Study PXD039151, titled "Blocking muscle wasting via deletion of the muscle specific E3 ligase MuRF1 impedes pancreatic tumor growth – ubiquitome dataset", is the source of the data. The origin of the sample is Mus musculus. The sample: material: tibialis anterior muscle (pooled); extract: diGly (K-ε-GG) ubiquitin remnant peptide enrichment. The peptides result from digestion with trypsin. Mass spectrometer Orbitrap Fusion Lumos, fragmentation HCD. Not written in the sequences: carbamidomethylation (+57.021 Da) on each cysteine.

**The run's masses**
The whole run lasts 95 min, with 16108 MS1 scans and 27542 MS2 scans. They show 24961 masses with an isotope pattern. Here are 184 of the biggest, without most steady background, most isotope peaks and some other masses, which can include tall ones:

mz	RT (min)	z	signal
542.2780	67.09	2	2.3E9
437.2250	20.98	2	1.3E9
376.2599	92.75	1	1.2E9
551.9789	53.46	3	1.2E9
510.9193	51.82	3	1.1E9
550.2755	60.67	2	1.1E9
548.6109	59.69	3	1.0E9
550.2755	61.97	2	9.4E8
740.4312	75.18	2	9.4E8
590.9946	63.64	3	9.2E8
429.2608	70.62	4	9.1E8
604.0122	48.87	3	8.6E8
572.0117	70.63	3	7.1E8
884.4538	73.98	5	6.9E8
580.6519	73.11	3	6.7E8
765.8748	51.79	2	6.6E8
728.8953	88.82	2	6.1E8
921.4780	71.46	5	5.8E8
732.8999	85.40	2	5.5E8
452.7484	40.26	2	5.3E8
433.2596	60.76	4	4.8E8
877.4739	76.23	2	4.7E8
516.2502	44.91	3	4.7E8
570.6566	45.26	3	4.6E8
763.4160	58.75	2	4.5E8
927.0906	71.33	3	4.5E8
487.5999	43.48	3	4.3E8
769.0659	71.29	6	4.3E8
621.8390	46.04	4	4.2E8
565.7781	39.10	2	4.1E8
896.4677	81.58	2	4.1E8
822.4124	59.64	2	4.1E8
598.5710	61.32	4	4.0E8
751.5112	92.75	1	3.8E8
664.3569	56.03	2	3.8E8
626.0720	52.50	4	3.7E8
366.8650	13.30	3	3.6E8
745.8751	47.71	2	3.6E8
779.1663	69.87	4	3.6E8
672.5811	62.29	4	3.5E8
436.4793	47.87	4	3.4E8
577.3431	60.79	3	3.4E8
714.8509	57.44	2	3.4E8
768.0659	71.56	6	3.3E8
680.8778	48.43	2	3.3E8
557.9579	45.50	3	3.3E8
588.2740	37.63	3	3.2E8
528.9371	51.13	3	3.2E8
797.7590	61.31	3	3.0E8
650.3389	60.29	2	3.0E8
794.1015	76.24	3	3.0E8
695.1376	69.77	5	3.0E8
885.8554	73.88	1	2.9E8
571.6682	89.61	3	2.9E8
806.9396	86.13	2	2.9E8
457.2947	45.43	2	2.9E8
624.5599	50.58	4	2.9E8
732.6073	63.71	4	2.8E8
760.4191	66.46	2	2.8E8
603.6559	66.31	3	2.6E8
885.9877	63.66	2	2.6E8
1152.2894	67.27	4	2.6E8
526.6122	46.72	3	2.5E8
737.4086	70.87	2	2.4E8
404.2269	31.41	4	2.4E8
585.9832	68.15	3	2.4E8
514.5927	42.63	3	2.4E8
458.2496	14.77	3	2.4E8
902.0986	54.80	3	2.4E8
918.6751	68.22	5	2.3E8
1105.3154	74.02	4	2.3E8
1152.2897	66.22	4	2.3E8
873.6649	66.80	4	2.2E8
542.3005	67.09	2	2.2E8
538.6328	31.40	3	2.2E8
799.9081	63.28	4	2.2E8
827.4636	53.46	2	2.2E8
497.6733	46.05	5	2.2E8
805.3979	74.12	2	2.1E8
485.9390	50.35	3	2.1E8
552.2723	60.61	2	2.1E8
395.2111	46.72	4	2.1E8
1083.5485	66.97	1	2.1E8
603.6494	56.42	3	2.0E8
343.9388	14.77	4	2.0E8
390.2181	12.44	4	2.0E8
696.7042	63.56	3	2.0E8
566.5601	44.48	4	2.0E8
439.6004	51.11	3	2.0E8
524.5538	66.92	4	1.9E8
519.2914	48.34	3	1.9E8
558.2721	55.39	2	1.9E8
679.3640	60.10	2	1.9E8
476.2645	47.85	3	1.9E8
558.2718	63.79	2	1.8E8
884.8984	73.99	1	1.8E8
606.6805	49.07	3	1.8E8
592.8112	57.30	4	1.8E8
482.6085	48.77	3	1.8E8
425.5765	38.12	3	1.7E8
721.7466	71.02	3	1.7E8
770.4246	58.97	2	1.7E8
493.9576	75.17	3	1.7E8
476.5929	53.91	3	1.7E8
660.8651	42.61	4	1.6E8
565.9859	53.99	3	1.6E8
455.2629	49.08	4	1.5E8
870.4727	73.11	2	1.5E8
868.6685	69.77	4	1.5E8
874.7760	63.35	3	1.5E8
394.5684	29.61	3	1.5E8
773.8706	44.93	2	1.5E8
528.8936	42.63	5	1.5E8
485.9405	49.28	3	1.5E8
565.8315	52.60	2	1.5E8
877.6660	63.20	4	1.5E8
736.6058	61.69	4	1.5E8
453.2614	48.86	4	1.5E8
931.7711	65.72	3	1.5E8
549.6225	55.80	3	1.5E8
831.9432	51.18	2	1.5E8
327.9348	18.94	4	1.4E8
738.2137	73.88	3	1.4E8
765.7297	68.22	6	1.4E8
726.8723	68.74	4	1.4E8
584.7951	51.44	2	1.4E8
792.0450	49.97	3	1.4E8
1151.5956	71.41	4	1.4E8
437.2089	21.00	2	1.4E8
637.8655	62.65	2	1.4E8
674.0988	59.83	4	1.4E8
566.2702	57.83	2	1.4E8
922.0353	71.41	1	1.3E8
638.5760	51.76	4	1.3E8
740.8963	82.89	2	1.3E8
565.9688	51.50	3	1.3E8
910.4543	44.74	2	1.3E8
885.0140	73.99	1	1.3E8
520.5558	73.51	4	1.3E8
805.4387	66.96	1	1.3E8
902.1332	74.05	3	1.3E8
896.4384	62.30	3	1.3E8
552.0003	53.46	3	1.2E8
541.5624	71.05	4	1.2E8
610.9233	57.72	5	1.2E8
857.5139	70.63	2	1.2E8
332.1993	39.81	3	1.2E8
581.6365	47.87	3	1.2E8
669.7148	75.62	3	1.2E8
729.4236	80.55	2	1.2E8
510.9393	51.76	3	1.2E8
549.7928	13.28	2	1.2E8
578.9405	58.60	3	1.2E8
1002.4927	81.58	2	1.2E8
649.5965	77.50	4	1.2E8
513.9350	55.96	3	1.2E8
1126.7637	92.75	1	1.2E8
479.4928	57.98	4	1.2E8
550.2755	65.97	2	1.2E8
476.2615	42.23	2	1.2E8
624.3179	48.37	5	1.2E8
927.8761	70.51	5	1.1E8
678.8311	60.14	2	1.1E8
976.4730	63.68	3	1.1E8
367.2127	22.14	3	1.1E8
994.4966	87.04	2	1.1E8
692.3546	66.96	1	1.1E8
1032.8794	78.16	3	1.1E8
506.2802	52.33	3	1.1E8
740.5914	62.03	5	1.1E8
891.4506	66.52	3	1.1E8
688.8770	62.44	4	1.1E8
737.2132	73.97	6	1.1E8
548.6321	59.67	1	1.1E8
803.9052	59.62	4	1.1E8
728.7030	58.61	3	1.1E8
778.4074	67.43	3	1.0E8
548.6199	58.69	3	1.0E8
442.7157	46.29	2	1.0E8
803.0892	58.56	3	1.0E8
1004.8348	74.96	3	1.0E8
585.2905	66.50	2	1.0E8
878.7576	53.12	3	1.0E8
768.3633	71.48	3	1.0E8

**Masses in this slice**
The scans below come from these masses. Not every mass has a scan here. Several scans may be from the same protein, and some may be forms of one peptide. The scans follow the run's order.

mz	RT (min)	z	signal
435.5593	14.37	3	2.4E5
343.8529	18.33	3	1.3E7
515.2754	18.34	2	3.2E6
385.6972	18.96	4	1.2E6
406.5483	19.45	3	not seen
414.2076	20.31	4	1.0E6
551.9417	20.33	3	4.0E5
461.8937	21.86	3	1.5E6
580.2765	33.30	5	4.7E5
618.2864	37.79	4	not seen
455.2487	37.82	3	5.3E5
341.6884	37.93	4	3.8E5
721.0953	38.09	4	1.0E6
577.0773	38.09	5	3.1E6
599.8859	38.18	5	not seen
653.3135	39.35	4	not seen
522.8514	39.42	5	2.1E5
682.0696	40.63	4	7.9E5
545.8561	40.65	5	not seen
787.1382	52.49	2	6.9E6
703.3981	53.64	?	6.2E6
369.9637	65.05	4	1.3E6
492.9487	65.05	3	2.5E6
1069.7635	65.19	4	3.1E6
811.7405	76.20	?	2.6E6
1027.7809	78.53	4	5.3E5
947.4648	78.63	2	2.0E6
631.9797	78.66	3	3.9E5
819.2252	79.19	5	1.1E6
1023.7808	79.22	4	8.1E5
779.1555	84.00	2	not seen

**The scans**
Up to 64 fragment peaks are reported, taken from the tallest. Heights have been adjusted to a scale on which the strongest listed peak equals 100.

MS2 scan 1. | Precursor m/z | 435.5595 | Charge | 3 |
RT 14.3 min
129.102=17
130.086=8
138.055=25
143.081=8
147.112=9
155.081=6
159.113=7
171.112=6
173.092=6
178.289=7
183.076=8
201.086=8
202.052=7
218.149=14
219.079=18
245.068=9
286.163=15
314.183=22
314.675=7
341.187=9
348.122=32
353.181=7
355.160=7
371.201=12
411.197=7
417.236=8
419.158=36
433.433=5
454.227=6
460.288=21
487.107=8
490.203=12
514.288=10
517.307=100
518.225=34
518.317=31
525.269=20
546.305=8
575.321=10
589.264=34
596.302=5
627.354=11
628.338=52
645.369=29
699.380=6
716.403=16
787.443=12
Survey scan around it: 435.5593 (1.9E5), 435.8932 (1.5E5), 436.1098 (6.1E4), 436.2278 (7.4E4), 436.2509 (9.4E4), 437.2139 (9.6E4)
Leading candidate: AM(ox)EAVAAQGK(gg)AK, 0.99
Protein: Phosphoglycerate mutase 2 (Pgam2, O70250)
Peak annotations:
517.307: y4
628.338: y5-NH3
419.158: b4
518.225: b5
589.264: b6
348.122: b3
645.369: y5
314.183: int. K(gg)A
460.288: y3
525.269: b6-CH4SO
219.079: b2
129.102: y1-H2O
716.403: y6
218.149: y2
371.201: int. GK(gg)A
787.443: y7
147.112: y1
183.076: int. EA-H2O
130.086: y1-NH3
143.081: int. AA
201.086: int. EA
314.675: y5-NH3++
355.160: b4-CH4SO
155.081: b2-CH4SO
454.227: b5-CH4SO
699.380: y6-NH3
171.112: int. AV
173.092: int. EA-CO
596.302: b7-CH4SO

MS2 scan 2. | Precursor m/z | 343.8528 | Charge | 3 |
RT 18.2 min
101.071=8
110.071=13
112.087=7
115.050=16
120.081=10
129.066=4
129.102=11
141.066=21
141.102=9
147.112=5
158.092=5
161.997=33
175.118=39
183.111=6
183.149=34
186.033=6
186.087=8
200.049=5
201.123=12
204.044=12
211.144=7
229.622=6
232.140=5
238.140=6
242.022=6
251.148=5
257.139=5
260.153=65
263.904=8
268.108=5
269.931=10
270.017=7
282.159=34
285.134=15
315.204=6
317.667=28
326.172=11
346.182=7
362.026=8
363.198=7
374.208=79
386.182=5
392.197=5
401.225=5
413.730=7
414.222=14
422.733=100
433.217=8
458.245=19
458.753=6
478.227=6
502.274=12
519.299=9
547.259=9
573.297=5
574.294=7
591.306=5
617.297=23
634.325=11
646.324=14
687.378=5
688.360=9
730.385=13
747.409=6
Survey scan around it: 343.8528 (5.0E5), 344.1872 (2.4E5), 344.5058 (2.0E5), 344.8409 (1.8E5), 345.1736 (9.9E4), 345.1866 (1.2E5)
Leading candidate: GGARVDALDR, 0.90
Protein: Ankyrin repeat domain-containing protein 54 (Ankrd54, Q91WK7)
Peak annotations:
422.733: y7++
175.118: y1
282.159: y7+++
115.050: b2
414.222: y7-NH3++
688.360: y6
186.087: b3
413.730: y7-H2O++
112.087: R-NH3 immonium
158.092: a3
Probable co-eluting peptide: TFHVNSGNR [z=3] - y3 346.182, b3 386.182, y4 433.217, y5 547.259, y6 646.324

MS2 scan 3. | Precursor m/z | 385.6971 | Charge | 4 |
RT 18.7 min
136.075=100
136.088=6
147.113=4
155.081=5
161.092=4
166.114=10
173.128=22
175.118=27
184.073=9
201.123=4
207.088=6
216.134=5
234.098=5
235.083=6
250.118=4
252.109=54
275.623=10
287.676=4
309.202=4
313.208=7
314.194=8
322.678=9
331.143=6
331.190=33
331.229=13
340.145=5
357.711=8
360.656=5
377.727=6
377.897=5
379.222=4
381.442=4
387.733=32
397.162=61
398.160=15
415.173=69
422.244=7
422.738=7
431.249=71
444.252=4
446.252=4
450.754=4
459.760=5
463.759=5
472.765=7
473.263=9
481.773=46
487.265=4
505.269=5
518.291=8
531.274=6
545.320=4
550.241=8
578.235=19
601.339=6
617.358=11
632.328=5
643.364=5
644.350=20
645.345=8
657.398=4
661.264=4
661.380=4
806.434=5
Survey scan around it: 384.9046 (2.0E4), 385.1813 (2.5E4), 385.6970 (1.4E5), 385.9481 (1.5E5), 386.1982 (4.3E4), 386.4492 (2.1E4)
Leading candidate: HNYYTSISKDRR, 0.99
Protein: Phosphoglycerate mutase 2 (Pgam2, O70250)
Peak annotations:
136.075: Y immonium
431.249: y7++
415.173: b3
397.162: b3-H2O
252.109: b2
481.773: y8++
331.190: y5++
387.733: y6++
175.118: y1
173.128: int. SI-CO
644.350: y5-NH3
578.235: b4
166.114: y2++
322.678: y5-NH3++
473.263: y8-NH3++
550.241: a4
314.194: y2-NH3
313.208: y2-H2O
422.738: y7-NH3++
472.765: y8-H2O++
422.244: y7-H2O++
235.083: b2-NH3
331.143: b5-H2O++
216.134: int. SK
234.098: b2-H2O
643.364: y5-H2O
340.145: b5++
487.265: int. SKDR
201.123: int. SI
287.676: y4++
379.222: y6-NH3++
381.442: parent-NH3++++
661.380: y5
446.252: y3

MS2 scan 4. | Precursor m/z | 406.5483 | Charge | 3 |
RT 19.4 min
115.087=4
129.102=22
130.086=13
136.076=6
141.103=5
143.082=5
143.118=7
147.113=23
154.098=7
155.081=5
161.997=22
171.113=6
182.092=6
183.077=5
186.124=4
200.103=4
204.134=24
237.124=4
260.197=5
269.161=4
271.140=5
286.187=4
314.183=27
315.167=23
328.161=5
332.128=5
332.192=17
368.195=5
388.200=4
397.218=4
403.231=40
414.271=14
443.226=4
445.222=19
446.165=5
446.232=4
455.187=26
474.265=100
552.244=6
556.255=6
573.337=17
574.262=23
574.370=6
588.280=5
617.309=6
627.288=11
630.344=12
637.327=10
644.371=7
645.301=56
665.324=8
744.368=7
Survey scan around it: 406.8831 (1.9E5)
Leading candidate: K(gg)AMEAVAAQGK, 0.99
Protein: Phosphoglycerate mutase 2 (Pgam2, O70250) (or a close relative)
Peak annotations:
474.265: y5
645.301: b5
403.231: y4
314.183: b2
204.134: y2
147.113: y1
315.167: y3-NH3
574.262: b4
129.102: y1-H2O
445.222: b3
332.192: y3
573.337: y6
130.086: y1-NH3
627.288: b5-H2O
644.371: y7
744.368: b6
143.118: int. AV-CO
556.255: b4-H2O
617.309: a5
171.113: int. AV
271.140: int. AAQ
332.128: int. AME
328.161: int. AAQG
143.082: int. AA
186.124: y2-H2O
115.087: int. AA-CO
286.187: a2
200.103: int. AQ

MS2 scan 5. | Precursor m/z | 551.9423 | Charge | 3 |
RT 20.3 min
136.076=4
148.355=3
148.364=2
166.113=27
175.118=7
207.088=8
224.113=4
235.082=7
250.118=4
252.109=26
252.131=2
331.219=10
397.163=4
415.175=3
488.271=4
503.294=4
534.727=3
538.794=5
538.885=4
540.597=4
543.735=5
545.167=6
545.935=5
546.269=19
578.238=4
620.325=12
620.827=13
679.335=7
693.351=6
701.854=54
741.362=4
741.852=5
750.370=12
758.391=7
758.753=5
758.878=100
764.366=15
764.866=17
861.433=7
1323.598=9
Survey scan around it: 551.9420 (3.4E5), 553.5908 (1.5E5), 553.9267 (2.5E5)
Relative to scan 3, this peptide measures about 114.05 Da heavier. Recurring here: that scan's b2, b3, b4, y1 and y2++. Shifted by that mass, divided by the ion's charge: scan 3's y7++ to 488.271, y8++ to 538.794.
Leading candidate: HNYYTSISK(gg)DRR, 0.99
Protein: Phosphoglycerate mutase 2 (Pgam2, O70250)
Peak annotations:
758.878: y11++
701.854: y10++
166.113: y2++
252.109: b2
546.269: parent-NH3+++
620.827: y9++ M+1
750.370: y11-NH3++
620.325: y9++
331.219: y2
1323.598: b10
175.118: y1
758.391: y5-NH3
235.082: b2-NH3
693.351: y10-NH3++
545.935: parent-H2O+++
538.794: y8++
488.271: y7++
136.076: Y immonium
397.163: b3-H2O
578.238: b4
224.113: a2
415.175: b3

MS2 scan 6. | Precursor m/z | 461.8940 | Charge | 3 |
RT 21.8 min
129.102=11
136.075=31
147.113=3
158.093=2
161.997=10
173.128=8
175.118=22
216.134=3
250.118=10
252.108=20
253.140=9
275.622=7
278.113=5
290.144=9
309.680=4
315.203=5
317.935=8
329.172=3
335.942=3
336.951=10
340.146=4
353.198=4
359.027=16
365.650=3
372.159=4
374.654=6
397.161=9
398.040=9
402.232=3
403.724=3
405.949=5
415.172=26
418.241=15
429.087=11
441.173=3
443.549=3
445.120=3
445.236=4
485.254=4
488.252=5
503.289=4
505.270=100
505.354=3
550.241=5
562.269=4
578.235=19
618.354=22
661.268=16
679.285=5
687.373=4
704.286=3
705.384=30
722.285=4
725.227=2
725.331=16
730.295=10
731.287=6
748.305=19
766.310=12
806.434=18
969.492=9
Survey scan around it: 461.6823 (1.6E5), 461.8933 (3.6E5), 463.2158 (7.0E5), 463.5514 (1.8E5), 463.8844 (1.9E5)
Against scan 3, the neutral mass is about 156.10 Da lighter. Shared peaks include scan 3's b2, b3, b4, b5++ and y1. Moved by the same mass, divided by the ion's charge: that scan's y3 to 290.144 (y2 here), y5 to 505.270 (y4 here), y5++ to 253.140 (y4++ here), y6++ to 309.680 (y5++ here), y7++ to 353.198 (y6++ here).
Leading candidate: HNYYTSISKDR, 0.99
Protein: Phosphoglycerate mutase 2 (Pgam2, O70250)
Peak annotations:
505.270: y4
136.075: Y immonium
705.384: y6
415.172: b3
175.118: y1
618.354: y5
252.108: b2
578.235: b4
748.305: b6-H2O
806.434: y7
661.268: b5-H2O
418.241: y3
766.310: b6
250.118: int. NY-CO
397.161: b3-H2O
290.144: y2
969.492: y8
253.140: y4++
374.654: b6-H2O++
679.285: b5
488.252: y4-NH3
278.113: int. NY
550.241: a4
687.373: y6-H2O
340.146: b5++
485.254: y8++
309.680: y5++
353.198: y6++
216.134: int. SK
441.173: int. NYY
403.724: y7++
158.093: y1-NH3

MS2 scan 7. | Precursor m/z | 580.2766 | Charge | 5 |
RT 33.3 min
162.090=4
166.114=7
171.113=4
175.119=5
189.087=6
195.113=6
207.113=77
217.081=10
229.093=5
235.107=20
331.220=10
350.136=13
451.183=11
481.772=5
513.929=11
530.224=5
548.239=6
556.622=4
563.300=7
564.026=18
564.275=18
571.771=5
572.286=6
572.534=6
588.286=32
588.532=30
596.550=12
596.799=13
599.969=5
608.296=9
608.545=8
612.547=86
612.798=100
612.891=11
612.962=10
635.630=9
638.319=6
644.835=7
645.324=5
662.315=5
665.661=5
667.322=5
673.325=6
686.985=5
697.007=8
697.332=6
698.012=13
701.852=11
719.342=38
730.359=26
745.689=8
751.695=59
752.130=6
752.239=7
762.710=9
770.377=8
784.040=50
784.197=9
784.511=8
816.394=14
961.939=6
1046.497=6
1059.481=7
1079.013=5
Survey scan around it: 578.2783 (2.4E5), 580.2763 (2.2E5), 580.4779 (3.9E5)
Relative to scan 3, the neutral mass is about 1357.59 Da heavier. The peaks in common include that scan's y1, y2++ and y8++.
Leading candidate: SFDTPPPPM(ox)DEKHNYYTSISKDRR, 0.99
Protein: Phosphoglycerate mutase 2 (Pgam2, O70250)
Peak annotations:
207.113: a2
751.695: y18+++
784.040: y19+++
719.342: y17+++
235.107: b2
816.394: y20+++
350.136: b3
701.852: y11++
513.929: y12+++
451.183: b4
331.220: y2
770.377: y12++
644.835: y10++
563.300: y9++
166.114: y2++
548.239: b5
175.119: y1
686.985: y16+++
481.772: y8++
530.224: b5-H2O
556.622: y13+++

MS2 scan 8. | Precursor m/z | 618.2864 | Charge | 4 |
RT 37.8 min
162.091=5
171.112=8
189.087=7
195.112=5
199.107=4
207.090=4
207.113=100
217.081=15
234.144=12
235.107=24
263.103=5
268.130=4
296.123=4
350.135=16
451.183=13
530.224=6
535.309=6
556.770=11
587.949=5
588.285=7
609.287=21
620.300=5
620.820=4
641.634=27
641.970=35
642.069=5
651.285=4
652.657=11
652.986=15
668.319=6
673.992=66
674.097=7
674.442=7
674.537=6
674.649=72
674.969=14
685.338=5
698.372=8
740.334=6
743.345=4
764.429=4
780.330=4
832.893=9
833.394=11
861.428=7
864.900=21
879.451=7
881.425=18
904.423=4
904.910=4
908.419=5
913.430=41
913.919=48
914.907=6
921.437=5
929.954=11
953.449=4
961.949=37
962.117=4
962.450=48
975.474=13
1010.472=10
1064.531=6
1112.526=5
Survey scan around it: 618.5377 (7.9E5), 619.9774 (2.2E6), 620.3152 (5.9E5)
Compared with scan 7, the neutral mass is about 427.23 Da lighter. The peaks in common include that scan's b2, b3 and b4. Moved by the same mass, divided by the ion's charge: scan 7's y12++ to 556.770 (y9++ here), y18+++ to 609.287 (y15+++ here), y19+++ to 641.634 (y16+++ here), y20+++ to 673.992 (y17+++ here).
Leading candidate: SFDTPPPPM(ox)DEKHNYYTSISK, 0.99
Protein: Phosphoglycerate mutase 2 (Pgam2, O70250)
Peak annotations:
207.113: a2
673.992: y17+++
962.450: y16++ M+1
913.430: y15++
961.949: y16++
641.970: y16+++ M+1
641.634: y16+++
235.107: b2
864.900: y14++
609.287: y15+++
881.425: y15-CH4SO++
350.135: b3
217.081: int. DT
975.474: y8
451.183: b4
234.144: y2
929.954: y16-CH4SO++
833.394: y14-CH4SO++ M+1
556.770: y9++
1010.472: y17++
832.893: y14-CH4SO++
698.372: y6
171.112: int. TP-CO
189.087: int. TS
861.428: y7
535.309: y5
530.224: b5-H2O
1112.526: y9
263.103: int. FD
685.338: y11++
195.112: int. PP
953.449: y16-NH3++
620.820: y10++
199.107: int. TP
904.910: y15-NH3++
904.423: y15-H2O++

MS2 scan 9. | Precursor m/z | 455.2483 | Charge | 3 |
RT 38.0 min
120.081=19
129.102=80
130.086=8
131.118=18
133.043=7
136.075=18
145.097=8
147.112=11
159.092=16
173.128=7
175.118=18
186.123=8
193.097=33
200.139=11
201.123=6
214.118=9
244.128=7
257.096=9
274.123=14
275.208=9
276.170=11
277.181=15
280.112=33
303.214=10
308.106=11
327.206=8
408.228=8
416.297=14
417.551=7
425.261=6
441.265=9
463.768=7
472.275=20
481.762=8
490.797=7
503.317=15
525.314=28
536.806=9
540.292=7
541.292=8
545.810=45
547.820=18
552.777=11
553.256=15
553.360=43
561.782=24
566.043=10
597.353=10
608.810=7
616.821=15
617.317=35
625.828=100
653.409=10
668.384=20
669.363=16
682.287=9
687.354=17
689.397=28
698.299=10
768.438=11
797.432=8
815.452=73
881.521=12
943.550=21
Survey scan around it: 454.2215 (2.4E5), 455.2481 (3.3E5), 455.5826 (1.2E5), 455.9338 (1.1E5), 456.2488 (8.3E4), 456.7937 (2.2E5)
Leading candidate: ICFKFDHLRK, 0.99
Protein: F-actin-capping protein subunit alpha-2 (Capza2, P47754)
Peak annotations:
625.828: y9++
129.102: y1-H2O
815.452: y6
545.810: y8++
553.360: y4
617.317: y9-NH3++
280.112: int. CF-CO
943.550: y7
472.275: y7++
668.384: y5
120.081: F immonium
277.181: y4++
616.821: y9-H2O++
274.123: b2
416.297: y3
308.106: int. CF
200.139: y3-NH3++
276.170: int. FK
147.112: y1
303.214: y2
536.806: y8-H2O++
408.228: y6++
797.432: y6-H2O
130.086: y1-NH3
463.768: y7-NH3++
133.043: C(cam) immonium
417.551: y9+++

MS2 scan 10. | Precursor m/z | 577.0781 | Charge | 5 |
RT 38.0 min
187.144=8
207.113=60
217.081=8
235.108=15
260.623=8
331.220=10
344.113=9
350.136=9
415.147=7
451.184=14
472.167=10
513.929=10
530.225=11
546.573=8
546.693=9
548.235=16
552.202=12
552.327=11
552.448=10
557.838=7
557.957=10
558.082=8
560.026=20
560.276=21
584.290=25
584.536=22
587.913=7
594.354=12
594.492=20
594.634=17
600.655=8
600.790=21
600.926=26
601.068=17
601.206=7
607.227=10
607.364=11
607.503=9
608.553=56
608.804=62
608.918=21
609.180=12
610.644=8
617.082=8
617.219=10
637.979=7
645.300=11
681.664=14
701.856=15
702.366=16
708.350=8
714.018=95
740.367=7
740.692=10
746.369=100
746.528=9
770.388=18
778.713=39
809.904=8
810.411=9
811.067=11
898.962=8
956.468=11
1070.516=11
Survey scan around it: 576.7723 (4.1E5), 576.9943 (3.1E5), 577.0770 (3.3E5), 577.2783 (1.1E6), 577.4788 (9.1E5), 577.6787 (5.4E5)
Compared with scan 7, the neutral mass is about 15.99 Da lighter. Shared peaks include that scan's b2, b3, b4, b5, y2, y11++, y12++ and y12+++. Moved by the same mass, divided by the ion's charge: that scan's y16+++ to 681.664, y17+++ to 714.018, y18+++ to 746.369, y19+++ to 778.713, y20+++ to 811.067.
Leading candidate: SFDTPPPPMDEKHNYYTSISKDRR, 0.99
Protein: Phosphoglycerate mutase 2 (Pgam2, O70250)
Peak annotations:
746.369: y18+++
714.018: y17+++
207.113: a2
778.713: y19+++
770.388: y12++
548.235: b5
701.856: y11++
235.108: b2
681.664: y16+++
451.184: b4
956.468: y15++
1070.516: y17++
530.225: b5-H2O
645.300: b6
811.067: y20+++
331.220: y2
513.929: y12+++
350.136: b3
217.081: int. DT
898.962: y14++
637.979: y15+++

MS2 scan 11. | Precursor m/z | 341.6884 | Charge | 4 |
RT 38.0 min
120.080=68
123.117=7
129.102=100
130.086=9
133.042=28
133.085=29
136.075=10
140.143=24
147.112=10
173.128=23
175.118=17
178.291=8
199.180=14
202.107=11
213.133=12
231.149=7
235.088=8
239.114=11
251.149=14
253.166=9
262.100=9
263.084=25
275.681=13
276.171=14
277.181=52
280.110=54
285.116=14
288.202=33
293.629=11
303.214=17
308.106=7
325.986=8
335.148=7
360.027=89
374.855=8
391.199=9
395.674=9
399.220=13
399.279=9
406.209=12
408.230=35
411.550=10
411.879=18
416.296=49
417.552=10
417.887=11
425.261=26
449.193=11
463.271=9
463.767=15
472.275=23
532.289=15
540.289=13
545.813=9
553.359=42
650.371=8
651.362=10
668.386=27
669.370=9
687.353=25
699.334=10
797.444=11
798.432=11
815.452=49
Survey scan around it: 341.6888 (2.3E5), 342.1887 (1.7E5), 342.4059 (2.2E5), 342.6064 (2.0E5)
Same neutral mass as scan 9, at another charge and at about the same time. Recurring here: that scan's y4, y4++, y5, y6, y6++, y7++, y8++ and y9+++.
Leading candidate: ICFKFDHLRK, 0.99
Protein: F-actin-capping protein subunit alpha-2 (Capza2, P47754)
Peak annotations:
129.102: y1-H2O
120.080: F immonium
277.181: y4++
815.452: y6
416.296: y3
553.359: y4
408.230: y6++
133.042: C(cam) immonium
668.386: y5
472.275: y7++
303.214: y2
463.767: y7-NH3++
399.220: y6-H2O++
417.887: y9+++ M+1
797.444: y6-H2O
798.432: y6-NH3
147.112: y1
417.552: y9+++
651.362: y5-NH3
463.271: y7-H2O++
545.813: y8++
130.086: y1-NH3
391.199: int. KFD
399.279: y3-NH3
650.371: y5-H2O

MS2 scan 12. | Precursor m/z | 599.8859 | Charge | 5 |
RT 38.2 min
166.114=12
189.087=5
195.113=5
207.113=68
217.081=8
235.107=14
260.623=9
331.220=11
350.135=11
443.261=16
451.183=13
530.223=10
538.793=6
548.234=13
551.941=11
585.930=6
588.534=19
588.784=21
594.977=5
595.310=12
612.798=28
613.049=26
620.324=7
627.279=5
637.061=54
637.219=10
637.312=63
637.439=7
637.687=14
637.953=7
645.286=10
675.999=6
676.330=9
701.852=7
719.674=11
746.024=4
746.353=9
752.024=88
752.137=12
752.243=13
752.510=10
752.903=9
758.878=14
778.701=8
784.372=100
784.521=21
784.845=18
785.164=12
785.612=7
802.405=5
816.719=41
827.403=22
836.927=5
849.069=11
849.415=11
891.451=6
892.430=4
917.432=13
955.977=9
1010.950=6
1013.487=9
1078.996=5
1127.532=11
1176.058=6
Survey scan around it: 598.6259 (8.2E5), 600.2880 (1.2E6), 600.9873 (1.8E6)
Relative to scan 10, this peptide measures about 114.04 Da heavier. The peaks in common include that scan's b2, b3, b4, b5, b6 and y2. Moved by the same mass, divided by the ion's charge: scan 10's y11++ to 758.878, y12++ to 827.403, y12+++ to 551.941, y14++ to 955.977, y15++ to 1013.487.
Leading candidate: SFDTPPPPMDEKHNYYTSISK(gg)DRR, 0.99
Protein: Phosphoglycerate mutase 2 (Pgam2, O70250)
Peak annotations:
784.372: y18+++
752.024: y17+++
207.113: a2
816.719: y19+++
827.403: y12++
443.261: int. ISK(gg)
235.107: b2
758.878: y11++
548.234: b5
451.183: b4
166.114: y2++
551.941: y12+++
719.674: y16+++
1127.532: y17++
331.220: y2
350.135: b3
849.069: y20+++
530.223: b5-H2O
645.286: b6
676.330: y15+++ M+1
1013.487: y15++
955.977: y14++
217.081: int. DT
701.852: y10++
620.324: y9++
675.999: y15+++
1176.058: y18++
891.451: y13++
1010.950: b17++
538.793: y8++
189.087: int. TS
1078.996: y16++
627.279: b6-H2O
195.113: int. PP

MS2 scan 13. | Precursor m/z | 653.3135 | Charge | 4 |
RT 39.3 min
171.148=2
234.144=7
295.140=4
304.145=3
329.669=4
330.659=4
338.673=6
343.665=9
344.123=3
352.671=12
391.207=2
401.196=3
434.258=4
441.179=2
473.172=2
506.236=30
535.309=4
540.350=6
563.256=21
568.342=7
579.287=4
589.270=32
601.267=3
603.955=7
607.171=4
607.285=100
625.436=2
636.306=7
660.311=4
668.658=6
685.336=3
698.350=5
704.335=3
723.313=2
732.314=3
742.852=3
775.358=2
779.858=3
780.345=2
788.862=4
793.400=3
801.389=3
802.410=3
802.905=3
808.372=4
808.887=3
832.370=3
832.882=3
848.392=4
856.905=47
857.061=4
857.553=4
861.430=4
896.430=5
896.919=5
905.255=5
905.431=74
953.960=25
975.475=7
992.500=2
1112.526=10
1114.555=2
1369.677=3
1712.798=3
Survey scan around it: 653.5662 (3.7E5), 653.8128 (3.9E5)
Compared with scan 8, the neutral mass is about 140.11 Da heavier. The peaks in common include scan 8's y2, y5, y7, y8, y9 and y11++.
Leading candidate: RSFDTPPPPMDEKHNYYTSISK, 0.99
Protein: Phosphoglycerate mutase 2 (Pgam2, O70250)
Peak annotations:
607.285: b5
905.431: y15++
856.905: y14++
589.270: b5-H2O
506.236: b4
953.960: y16++
352.671: b6++
1112.526: y9
343.665: b6-H2O++
603.955: y15+++
636.306: y16+++
975.475: y8
234.144: y2
668.658: y17+++
896.430: y15-H2O++
896.919: y15-NH3++
434.258: y4
579.287: a5
535.309: y5
808.372: y13++
295.140: b5-H2O++
848.392: y14-NH3++
861.430: y7
1369.677: y11
1712.798: y14
742.852: y12++
601.267: int. PMDEK
685.336: y11++
801.389: b7
401.196: b7++
304.145: b5++
704.335: b6
441.179: int. NYY
391.207: b3
473.172: int. PMDE

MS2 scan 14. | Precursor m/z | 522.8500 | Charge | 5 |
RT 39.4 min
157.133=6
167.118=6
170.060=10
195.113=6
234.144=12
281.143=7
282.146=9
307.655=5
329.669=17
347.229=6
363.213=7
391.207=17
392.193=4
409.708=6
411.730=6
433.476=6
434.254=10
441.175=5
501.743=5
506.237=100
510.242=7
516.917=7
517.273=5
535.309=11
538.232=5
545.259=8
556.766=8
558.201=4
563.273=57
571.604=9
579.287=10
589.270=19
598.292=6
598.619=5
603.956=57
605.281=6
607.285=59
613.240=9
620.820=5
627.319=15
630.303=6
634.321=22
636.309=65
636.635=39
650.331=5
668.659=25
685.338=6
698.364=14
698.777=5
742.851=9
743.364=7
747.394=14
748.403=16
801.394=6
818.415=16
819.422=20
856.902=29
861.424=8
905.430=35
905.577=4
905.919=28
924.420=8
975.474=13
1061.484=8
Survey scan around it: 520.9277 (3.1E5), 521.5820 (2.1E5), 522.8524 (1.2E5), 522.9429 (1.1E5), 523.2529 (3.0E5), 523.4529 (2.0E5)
The same neutral mass as scan 13, at another charge and at about the same time. The peaks in common include that scan's y8, y11++, y12++, y14++, y15++, y15+++, y16+++ and y17+++.
Leading candidate: RSFDTPPPPMDEKHNYYTSISK, 0.99
Protein: Phosphoglycerate mutase 2 (Pgam2, O70250)
Peak annotations:
506.237: b4
636.309: y16+++
607.285: b5
603.956: y15+++
905.430: y15++
856.902: y14++
668.659: y17+++
589.270: b5-H2O
391.207: b3
698.364: y6
975.474: y8
234.144: y2
535.309: y5
579.287: a5
434.254: y4
571.604: y14+++
742.851: y12++
861.424: y7
556.766: y9++
363.213: a3
347.229: y3
685.338: y11++
801.394: b7
167.118: int. PP-CO
195.113: int. PP
620.820: y10++
538.232: int. PPPMD
441.175: int. NYY
392.193: b7-H2O++

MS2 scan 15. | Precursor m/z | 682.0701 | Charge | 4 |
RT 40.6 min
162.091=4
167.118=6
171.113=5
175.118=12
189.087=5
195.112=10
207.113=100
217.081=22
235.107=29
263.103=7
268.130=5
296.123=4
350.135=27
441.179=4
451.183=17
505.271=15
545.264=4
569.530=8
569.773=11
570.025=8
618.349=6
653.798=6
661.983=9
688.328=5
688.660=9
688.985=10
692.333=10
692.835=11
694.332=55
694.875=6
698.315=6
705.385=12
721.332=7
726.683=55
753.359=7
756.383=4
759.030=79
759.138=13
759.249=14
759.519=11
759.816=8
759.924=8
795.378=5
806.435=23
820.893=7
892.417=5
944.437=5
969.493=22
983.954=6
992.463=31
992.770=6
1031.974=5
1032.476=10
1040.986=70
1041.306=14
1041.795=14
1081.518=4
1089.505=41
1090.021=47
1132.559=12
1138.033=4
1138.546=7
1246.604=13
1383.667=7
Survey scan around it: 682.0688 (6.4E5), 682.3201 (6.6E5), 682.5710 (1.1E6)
Compared with scan 10, the neutral mass is about 156.10 Da lighter. The peaks in common include that scan's b2, b3 and b4. Moved by the same mass, divided by the ion's charge: scan 10's y2 to 175.118 (y1 here), y12++ to 692.333 (y11++ here), y14++ to 820.893 (y13++ here), y17++ to 992.463 (y16++ here), y17+++ to 661.983 (y16+++ here).
Leading candidate: SFDTPPPPMDEKHNYYTSISKDR, 0.99
Protein: Phosphoglycerate mutase 2 (Pgam2, O70250)
Peak annotations:
207.113: a2
759.030: y19+++
1040.986: y17++
726.683: y18+++
694.332: y17+++
1089.505: y18++
992.463: y16++
235.107: b2
350.135: b3
806.435: y7
217.081: int. DT
969.493: y8
451.183: b4
505.271: y4
1246.604: y10
705.385: y6
175.118: y1
1132.559: y9
692.835: y11++ M+1
195.112: int. PP
692.333: y11++
1032.476: y17-NH3++
661.983: y16+++
1383.667: y11
263.103: int. FD
820.893: y13++
983.954: y16-NH3++
698.315: int. PPMDEK
618.349: y5
167.118: int. PP-CO
1031.974: y17-H2O++
189.087: int. TS
756.383: y12++
441.179: int. NYY
1138.033: y19++

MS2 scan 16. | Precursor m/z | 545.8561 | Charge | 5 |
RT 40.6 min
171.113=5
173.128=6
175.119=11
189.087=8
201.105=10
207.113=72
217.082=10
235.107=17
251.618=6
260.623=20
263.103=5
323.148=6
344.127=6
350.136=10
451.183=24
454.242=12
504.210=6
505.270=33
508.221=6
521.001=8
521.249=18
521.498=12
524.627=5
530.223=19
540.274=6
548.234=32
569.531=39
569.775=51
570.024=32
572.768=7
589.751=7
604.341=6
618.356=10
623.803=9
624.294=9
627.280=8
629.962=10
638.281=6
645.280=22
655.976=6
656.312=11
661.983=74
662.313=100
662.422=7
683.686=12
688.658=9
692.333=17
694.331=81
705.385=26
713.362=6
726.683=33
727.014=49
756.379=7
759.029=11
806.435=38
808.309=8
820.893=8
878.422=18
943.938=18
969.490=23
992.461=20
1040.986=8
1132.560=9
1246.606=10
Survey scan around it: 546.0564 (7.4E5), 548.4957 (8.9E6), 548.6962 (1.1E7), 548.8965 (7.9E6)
Same neutral mass as scan 15, in a different charge state and at about the same time. Recurring here: scan 15's y12++, y13++, y16++, y16+++, y17++, y17+++, y18+++ and y19+++.
Leading candidate: SFDTPPPPMDEKHNYYTSISKDR, 0.99
Protein: Phosphoglycerate mutase 2 (Pgam2, O70250)
Peak annotations:
662.313: y16+++ M+1
694.331: y17+++
661.983: y16+++
207.113: a2
727.014: y18+++ M+1
806.435: y7
726.683: y18+++
505.270: y4
548.234: b5
705.385: y6
451.183: b4
969.490: y8
645.280: b6
992.461: y16++
530.223: b5-H2O
878.422: y14++
943.938: y15++
692.333: y11++
235.107: b2
175.119: y1
759.029: y19+++
1246.606: y10
217.082: int. DT
350.136: b3
618.356: y5
1132.560: y9
623.803: y10++
820.893: y13++
189.087: int. TS
627.280: b6-H2O
1040.986: y17++
756.379: y12++
504.210: int. MDEK
344.127: int. PMD
263.103: int. FD

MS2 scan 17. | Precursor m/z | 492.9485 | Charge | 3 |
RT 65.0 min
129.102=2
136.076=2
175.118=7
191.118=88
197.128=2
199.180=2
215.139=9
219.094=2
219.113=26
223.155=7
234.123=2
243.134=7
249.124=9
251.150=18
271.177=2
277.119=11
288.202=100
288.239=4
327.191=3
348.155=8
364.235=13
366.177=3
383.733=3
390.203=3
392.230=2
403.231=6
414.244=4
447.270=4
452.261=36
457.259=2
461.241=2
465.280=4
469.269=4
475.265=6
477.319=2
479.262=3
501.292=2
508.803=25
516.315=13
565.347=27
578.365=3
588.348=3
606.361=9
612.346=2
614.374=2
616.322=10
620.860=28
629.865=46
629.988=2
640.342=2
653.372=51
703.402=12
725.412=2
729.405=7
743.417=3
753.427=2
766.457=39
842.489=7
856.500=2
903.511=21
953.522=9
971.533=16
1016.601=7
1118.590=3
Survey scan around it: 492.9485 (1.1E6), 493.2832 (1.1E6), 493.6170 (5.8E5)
Leading candidate: AFEILHLHLDLR, 0.99
Protein: Aminopeptidase B (Rnpep, Q8VCT3)
Peak annotations:
288.202: y2
191.118: a2
653.372: y5
629.865: y10++
766.457: y6
452.261: y7++
620.860: y10-H2O++
565.347: y9++
219.113: b2
508.803: y8++
903.511: y7
251.150: int. LH
364.235: int. ILH
516.315: y4
703.402: y11++
277.119: int. FE
215.139: int. EI-CO
249.124: int. FE-CO
348.155: b3
223.155: int. LH-CO
243.134: int. EI
1016.601: y8
175.118: y1
403.231: y3
469.269: y11+++
479.262: int. LHLD
327.191: y5++
366.177: int. HLD
390.203: int. FEI
383.733: y6++
271.177: y2-NH3
477.319: int. ILHL
461.241: b4
501.292: int. LHLH

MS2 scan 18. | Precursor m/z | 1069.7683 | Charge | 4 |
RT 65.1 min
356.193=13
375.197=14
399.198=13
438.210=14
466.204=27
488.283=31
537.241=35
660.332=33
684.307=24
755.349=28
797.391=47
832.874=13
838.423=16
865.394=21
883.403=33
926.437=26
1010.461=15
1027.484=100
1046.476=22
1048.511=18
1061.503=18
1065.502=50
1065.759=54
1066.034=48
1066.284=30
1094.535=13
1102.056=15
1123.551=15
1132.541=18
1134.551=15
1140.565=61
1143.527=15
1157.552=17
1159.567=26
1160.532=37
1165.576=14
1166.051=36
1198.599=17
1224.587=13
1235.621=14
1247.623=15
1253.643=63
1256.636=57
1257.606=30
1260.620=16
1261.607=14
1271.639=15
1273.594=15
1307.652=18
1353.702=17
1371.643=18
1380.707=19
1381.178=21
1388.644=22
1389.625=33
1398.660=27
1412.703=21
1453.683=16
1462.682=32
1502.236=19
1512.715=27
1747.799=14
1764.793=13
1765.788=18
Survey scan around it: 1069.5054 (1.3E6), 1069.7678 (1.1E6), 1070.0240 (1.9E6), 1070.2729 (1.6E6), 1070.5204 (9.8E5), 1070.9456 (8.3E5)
Leading candidate: EGAAHAFAQYNLDQFTPVKIEGYEDQ(deam)VLITEHGDLGNGK, 0.60 or EGAAHAFAQYNLDQ(deam)FTPVKIEGYEDQVLITEHGDLGNGK, 0.10
Protein: F-actin-capping protein subunit alpha-2 (Capza2, P47754), if the peptide is right
Peak annotations (best match):
1027.484: y10
1253.643: y12
1140.565: y11
1256.636: y23++
1065.759: parent-NH3++++ M+1
1065.502: parent-NH3++++
797.391: y8
1160.532: b11
1166.051: b21++
537.241: b6
660.332: y7
883.403: b9
1389.625: b25-NH3++
1462.682: b26++
488.283: y5
755.349: b8
466.204: b5
926.437: y9
684.307: b7
1388.644: b13
1046.476: b10
865.394: b9-H2O
1380.707: y25++
1502.236: y27++
1765.788: b16 M+1
1157.552: b21-NH3++
1453.683: b26-H2O++
1273.594: b12
1010.461: y10-NH3
1247.623: y23-H2O++
1123.551: y11-NH3
1747.799: b16-NH3
375.197: y4
438.210: a5
1235.621: y12-H2O
1764.793: b16
1094.535: y20++
399.198: y8++

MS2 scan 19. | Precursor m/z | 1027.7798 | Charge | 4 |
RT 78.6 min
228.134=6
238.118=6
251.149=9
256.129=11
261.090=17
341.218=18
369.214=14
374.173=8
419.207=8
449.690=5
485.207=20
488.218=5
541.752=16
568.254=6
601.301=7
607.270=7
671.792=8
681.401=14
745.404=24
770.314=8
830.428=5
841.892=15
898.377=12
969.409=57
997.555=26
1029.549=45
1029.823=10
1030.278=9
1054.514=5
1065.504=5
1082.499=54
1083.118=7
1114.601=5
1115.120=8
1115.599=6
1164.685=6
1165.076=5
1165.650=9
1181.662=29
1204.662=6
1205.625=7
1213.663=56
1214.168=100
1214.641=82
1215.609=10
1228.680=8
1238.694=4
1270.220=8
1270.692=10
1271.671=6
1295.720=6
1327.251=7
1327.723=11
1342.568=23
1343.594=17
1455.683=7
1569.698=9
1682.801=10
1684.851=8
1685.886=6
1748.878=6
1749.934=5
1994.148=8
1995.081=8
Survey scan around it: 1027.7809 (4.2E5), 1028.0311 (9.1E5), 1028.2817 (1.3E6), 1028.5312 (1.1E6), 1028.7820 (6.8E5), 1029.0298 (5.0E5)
Leading candidate: HLEGMSDQAIMELNLPTGIPIVYELDQNLKPTKPM(ox)R, 0.90
Protein: Phosphoglycerate mutase 2 (Pgam2, O70250)
Peak annotations:
1214.168: y21++ M+1
969.409: b9
1213.663: y21++
1082.499: b10
1029.549: y17++
1181.662: y21-CH4SO++
997.555: y17-CH4SO++
745.404: y6
1342.568: b12
485.207: b9++
341.218: int. LNL
261.090: int. ME
541.752: b10++
841.892: b15++
369.214: int. LPTG
681.401: y6-CH4SO
898.377: b8
256.129: int. PTG
1682.801: b15
251.149: b2
1569.698: b14
671.792: b12++
1228.680: y10
374.173: int. IME
770.314: b7
1270.220: y22++
419.207: y3
607.270: b11++
1455.683: b13
228.134: int. LN
1164.685: y10-CH4SO
1748.878: y14
1204.662: y21-H2O++
238.118: int. PTG-H2O
568.254: b5
1114.601: y19++
449.690: b8++
488.218: int. MELN
1065.504: b20-H2O++

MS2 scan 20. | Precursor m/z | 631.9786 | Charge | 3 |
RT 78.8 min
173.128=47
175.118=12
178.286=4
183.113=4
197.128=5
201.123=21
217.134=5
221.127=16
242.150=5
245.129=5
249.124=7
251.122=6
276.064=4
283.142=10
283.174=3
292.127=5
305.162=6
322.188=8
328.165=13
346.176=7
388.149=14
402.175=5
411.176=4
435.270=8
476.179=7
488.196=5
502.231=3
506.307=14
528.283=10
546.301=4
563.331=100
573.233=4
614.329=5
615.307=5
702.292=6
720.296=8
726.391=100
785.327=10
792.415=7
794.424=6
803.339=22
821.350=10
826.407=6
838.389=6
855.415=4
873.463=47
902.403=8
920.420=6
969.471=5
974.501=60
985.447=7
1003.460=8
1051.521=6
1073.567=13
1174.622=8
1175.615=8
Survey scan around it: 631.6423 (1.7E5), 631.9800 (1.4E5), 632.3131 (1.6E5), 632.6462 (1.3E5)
Leading candidate: TVDCPFTVTFYGALFR, 0.99
Protein: Dual specificity mitogen-activated protein kinase kinase 6 (Map2k6, P70236)
Peak annotations:
563.331: y5
726.391: y6
974.501: y8
173.128: a2
873.463: y7
803.339: b7-H2O
201.123: b2
221.127: int. FT-CO
506.307: y4
328.165: int. PFT-H2O
1073.567: y9
175.118: y1
821.350: b7
528.283: y9-H2O++
1003.460: b9-H2O
1175.615: y10 M+1
720.296: b6
902.403: b8-H2O
1174.622: y10
322.188: y2
435.270: y3
346.176: int. PFT
476.179: b4
249.124: int. FT
838.389: y14-H2O++
702.292: b6-H2O
920.420: b8
305.162: y2-NH3
242.150: int. GAL
292.127: int. YGA
217.134: int. PF-CO
245.129: int. PF
573.233: b5
546.301: y5-NH3
183.113: b2-H2O
276.064: int. DC

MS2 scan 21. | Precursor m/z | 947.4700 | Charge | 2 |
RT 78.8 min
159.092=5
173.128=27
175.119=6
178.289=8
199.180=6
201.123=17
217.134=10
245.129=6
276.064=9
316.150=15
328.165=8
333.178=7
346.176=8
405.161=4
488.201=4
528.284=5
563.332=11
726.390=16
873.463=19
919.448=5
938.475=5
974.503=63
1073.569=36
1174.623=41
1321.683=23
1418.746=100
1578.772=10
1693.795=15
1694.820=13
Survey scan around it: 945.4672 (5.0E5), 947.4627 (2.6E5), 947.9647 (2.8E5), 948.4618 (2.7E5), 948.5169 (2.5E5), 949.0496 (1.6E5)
Same neutral mass as scan 20, in a different charge state and at about the same time. Shared peaks include that scan's b2, y1, y5, y6, y7, y8, y9 and y10.
Leading candidate: TVDCPFTVTFYGALFR, 0.90
Protein: Dual specificity mitogen-activated protein kinase kinase 6 (Map2k6, P70236)
Peak annotations:
1418.746: y12
974.503: y8
1174.623: y10
1073.569: y9
173.128: a2
1321.683: y11
873.463: y7
201.123: b2
726.390: y6
1693.795: y14
316.150: b3
563.332: y5
1578.772: y13
217.134: int. PF-CO
276.064: int. DC
328.165: int. PFT-H2O
346.176: int. PFT
175.119: y1
245.129: int. PF
528.284: y9-H2O++
405.161: int. CPF

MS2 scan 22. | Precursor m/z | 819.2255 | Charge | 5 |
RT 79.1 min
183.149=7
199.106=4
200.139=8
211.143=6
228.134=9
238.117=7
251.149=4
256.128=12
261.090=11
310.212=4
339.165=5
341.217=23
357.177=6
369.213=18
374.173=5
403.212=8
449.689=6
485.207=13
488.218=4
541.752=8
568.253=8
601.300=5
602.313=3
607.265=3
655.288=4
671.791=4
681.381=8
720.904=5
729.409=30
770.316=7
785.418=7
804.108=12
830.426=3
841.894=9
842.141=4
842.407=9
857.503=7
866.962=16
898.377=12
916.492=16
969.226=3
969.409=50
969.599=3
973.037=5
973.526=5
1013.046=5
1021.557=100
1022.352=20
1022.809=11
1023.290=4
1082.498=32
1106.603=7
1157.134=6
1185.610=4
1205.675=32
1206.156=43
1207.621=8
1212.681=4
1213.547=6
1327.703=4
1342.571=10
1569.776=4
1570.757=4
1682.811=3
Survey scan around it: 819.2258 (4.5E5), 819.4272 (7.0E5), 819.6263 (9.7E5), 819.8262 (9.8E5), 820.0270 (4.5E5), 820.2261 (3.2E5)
Relative to scan 19, the neutral mass is about 16.00 Da lighter. Shared peaks include that scan's b9++, b10, b10++, b11++, b12, b12++, b15 and b15++. Shifted by that mass, divided by the ion's charge: that scan's y3 to 403.212, y6 to 729.409, y10 to 1212.681, y17++ to 1021.557, y19++ to 1106.603.
Leading candidate: HLEGMSDQAIMELNLPTGIPIVYELDQNLKPTKPMR, 0.99
Protein: Phosphoglycerate mutase 2 (Pgam2, O70250)
Peak annotations:
1021.557: y17++
969.409: b9
1082.498: b10
1205.675: y21++
729.409: y6
341.217: int. LNL
369.213: int. LPTG
866.962: y14++
916.492: y15++
485.207: b9++
804.108: y21+++
898.377: b8
256.128: int. PTG
261.090: int. ME
1342.571: b12
228.134: int. LN
841.894: b15++
200.139: int. LN-CO
568.253: b5
681.381: y17+++
541.752: b10++
403.212: y3
785.418: y13++
1106.603: y19++
770.316: b7
238.117: int. PTG-H2O
857.503: y7
183.149: int. LP-CO
211.143: int. LP
357.177: int. ELN
1157.134: y20++
449.689: b8++
1213.547: b11
720.904: y12++
339.165: int. ELN-H2O
374.173: int. IME
1013.046: y17-NH3++
973.037: y16++
655.288: b6
488.218: int. MELN
251.149: b2
1212.681: y10
310.212: int. PIV
671.791: b12++
199.106: int. PT
1327.703: y11
1682.811: b15
607.265: b11++

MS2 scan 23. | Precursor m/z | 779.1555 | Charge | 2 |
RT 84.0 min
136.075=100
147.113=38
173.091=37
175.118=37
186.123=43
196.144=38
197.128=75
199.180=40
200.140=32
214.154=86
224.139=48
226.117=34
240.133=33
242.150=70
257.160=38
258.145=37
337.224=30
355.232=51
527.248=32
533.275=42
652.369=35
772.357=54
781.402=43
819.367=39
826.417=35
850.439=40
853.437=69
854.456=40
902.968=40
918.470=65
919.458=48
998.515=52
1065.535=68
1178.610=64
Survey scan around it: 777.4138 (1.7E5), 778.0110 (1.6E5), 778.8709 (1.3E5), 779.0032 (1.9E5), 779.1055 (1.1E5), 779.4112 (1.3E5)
Leading candidate: no reliable match

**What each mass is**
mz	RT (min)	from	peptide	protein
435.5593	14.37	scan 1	AM(ox)EAVAAQGK(gg)AK	Pgam2
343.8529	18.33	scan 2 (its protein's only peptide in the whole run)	GGARVDALDR	Ankrd54 (rests on one peptide)
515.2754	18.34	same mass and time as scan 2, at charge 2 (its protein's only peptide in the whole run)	GGARVDALDR	Ankrd54 (rests on one peptide)
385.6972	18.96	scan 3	HNYYTSISKDRR	Pgam2
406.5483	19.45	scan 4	K(gg)AMEAVAAQGK	Pgam2 (or a close relative)
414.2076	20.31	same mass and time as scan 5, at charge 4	HNYYTSISK(gg)DRR	Pgam2
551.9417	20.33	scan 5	HNYYTSISK(gg)DRR	Pgam2
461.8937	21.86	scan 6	HNYYTSISKDR	Pgam2
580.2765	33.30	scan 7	SFDTPPPPM(ox)DEKHNYYTSISKDRR	Pgam2
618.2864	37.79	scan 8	SFDTPPPPM(ox)DEKHNYYTSISK	Pgam2
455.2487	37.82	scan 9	ICFKFDHLRK	Capza2
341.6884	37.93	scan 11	ICFKFDHLRK	Capza2
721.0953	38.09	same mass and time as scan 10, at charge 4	SFDTPPPPMDEKHNYYTSISKDRR	Pgam2
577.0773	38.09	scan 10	SFDTPPPPMDEKHNYYTSISKDRR	Pgam2
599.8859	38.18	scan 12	SFDTPPPPMDEKHNYYTSISK(gg)DRR	Pgam2
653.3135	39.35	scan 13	RSFDTPPPPMDEKHNYYTSISK	Pgam2
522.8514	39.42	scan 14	RSFDTPPPPMDEKHNYYTSISK	Pgam2
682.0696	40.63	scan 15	SFDTPPPPMDEKHNYYTSISKDR	Pgam2
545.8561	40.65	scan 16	SFDTPPPPMDEKHNYYTSISKDR	Pgam2
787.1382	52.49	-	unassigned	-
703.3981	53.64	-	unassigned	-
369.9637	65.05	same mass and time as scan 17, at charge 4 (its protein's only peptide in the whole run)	AFEILHLHLDLR	Rnpep (rests on one peptide)
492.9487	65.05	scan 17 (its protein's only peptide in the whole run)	AFEILHLHLDLR	Rnpep (rests on one peptide)
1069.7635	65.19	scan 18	EGAAHAFAQYNLDQFTPVKIEGYEDQ(deam)VLITEHGDLGNGK (uncertain)	Capza2, if the peptide is right
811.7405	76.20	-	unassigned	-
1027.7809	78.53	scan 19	HLEGMSDQAIMELNLPTGIPIVYELDQNLKPTKPM(ox)R	Pgam2
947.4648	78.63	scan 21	TVDCPFTVTFYGALFR	Map2k6
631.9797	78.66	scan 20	TVDCPFTVTFYGALFR	Map2k6
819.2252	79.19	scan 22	HLEGMSDQAIMELNLPTGIPIVYELDQNLKPTKPMR	Pgam2
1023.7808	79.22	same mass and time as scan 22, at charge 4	HLEGMSDQAIMELNLPTGIPIVYELDQNLKPTKPMR	Pgam2
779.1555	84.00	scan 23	unassigned	-

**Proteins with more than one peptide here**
- Scans 1, 3, 4, 5, 6, 7, 8, 10, 12, 13, 14, 15, 16, 19 and 22: 9 peptides of Phosphoglycerate mutase 2 (Pgam2, O70250). These scans cover residues 117-141, 196-231 and 241-253 of its 253 residues. 1 of the peptides could also come from a close relative.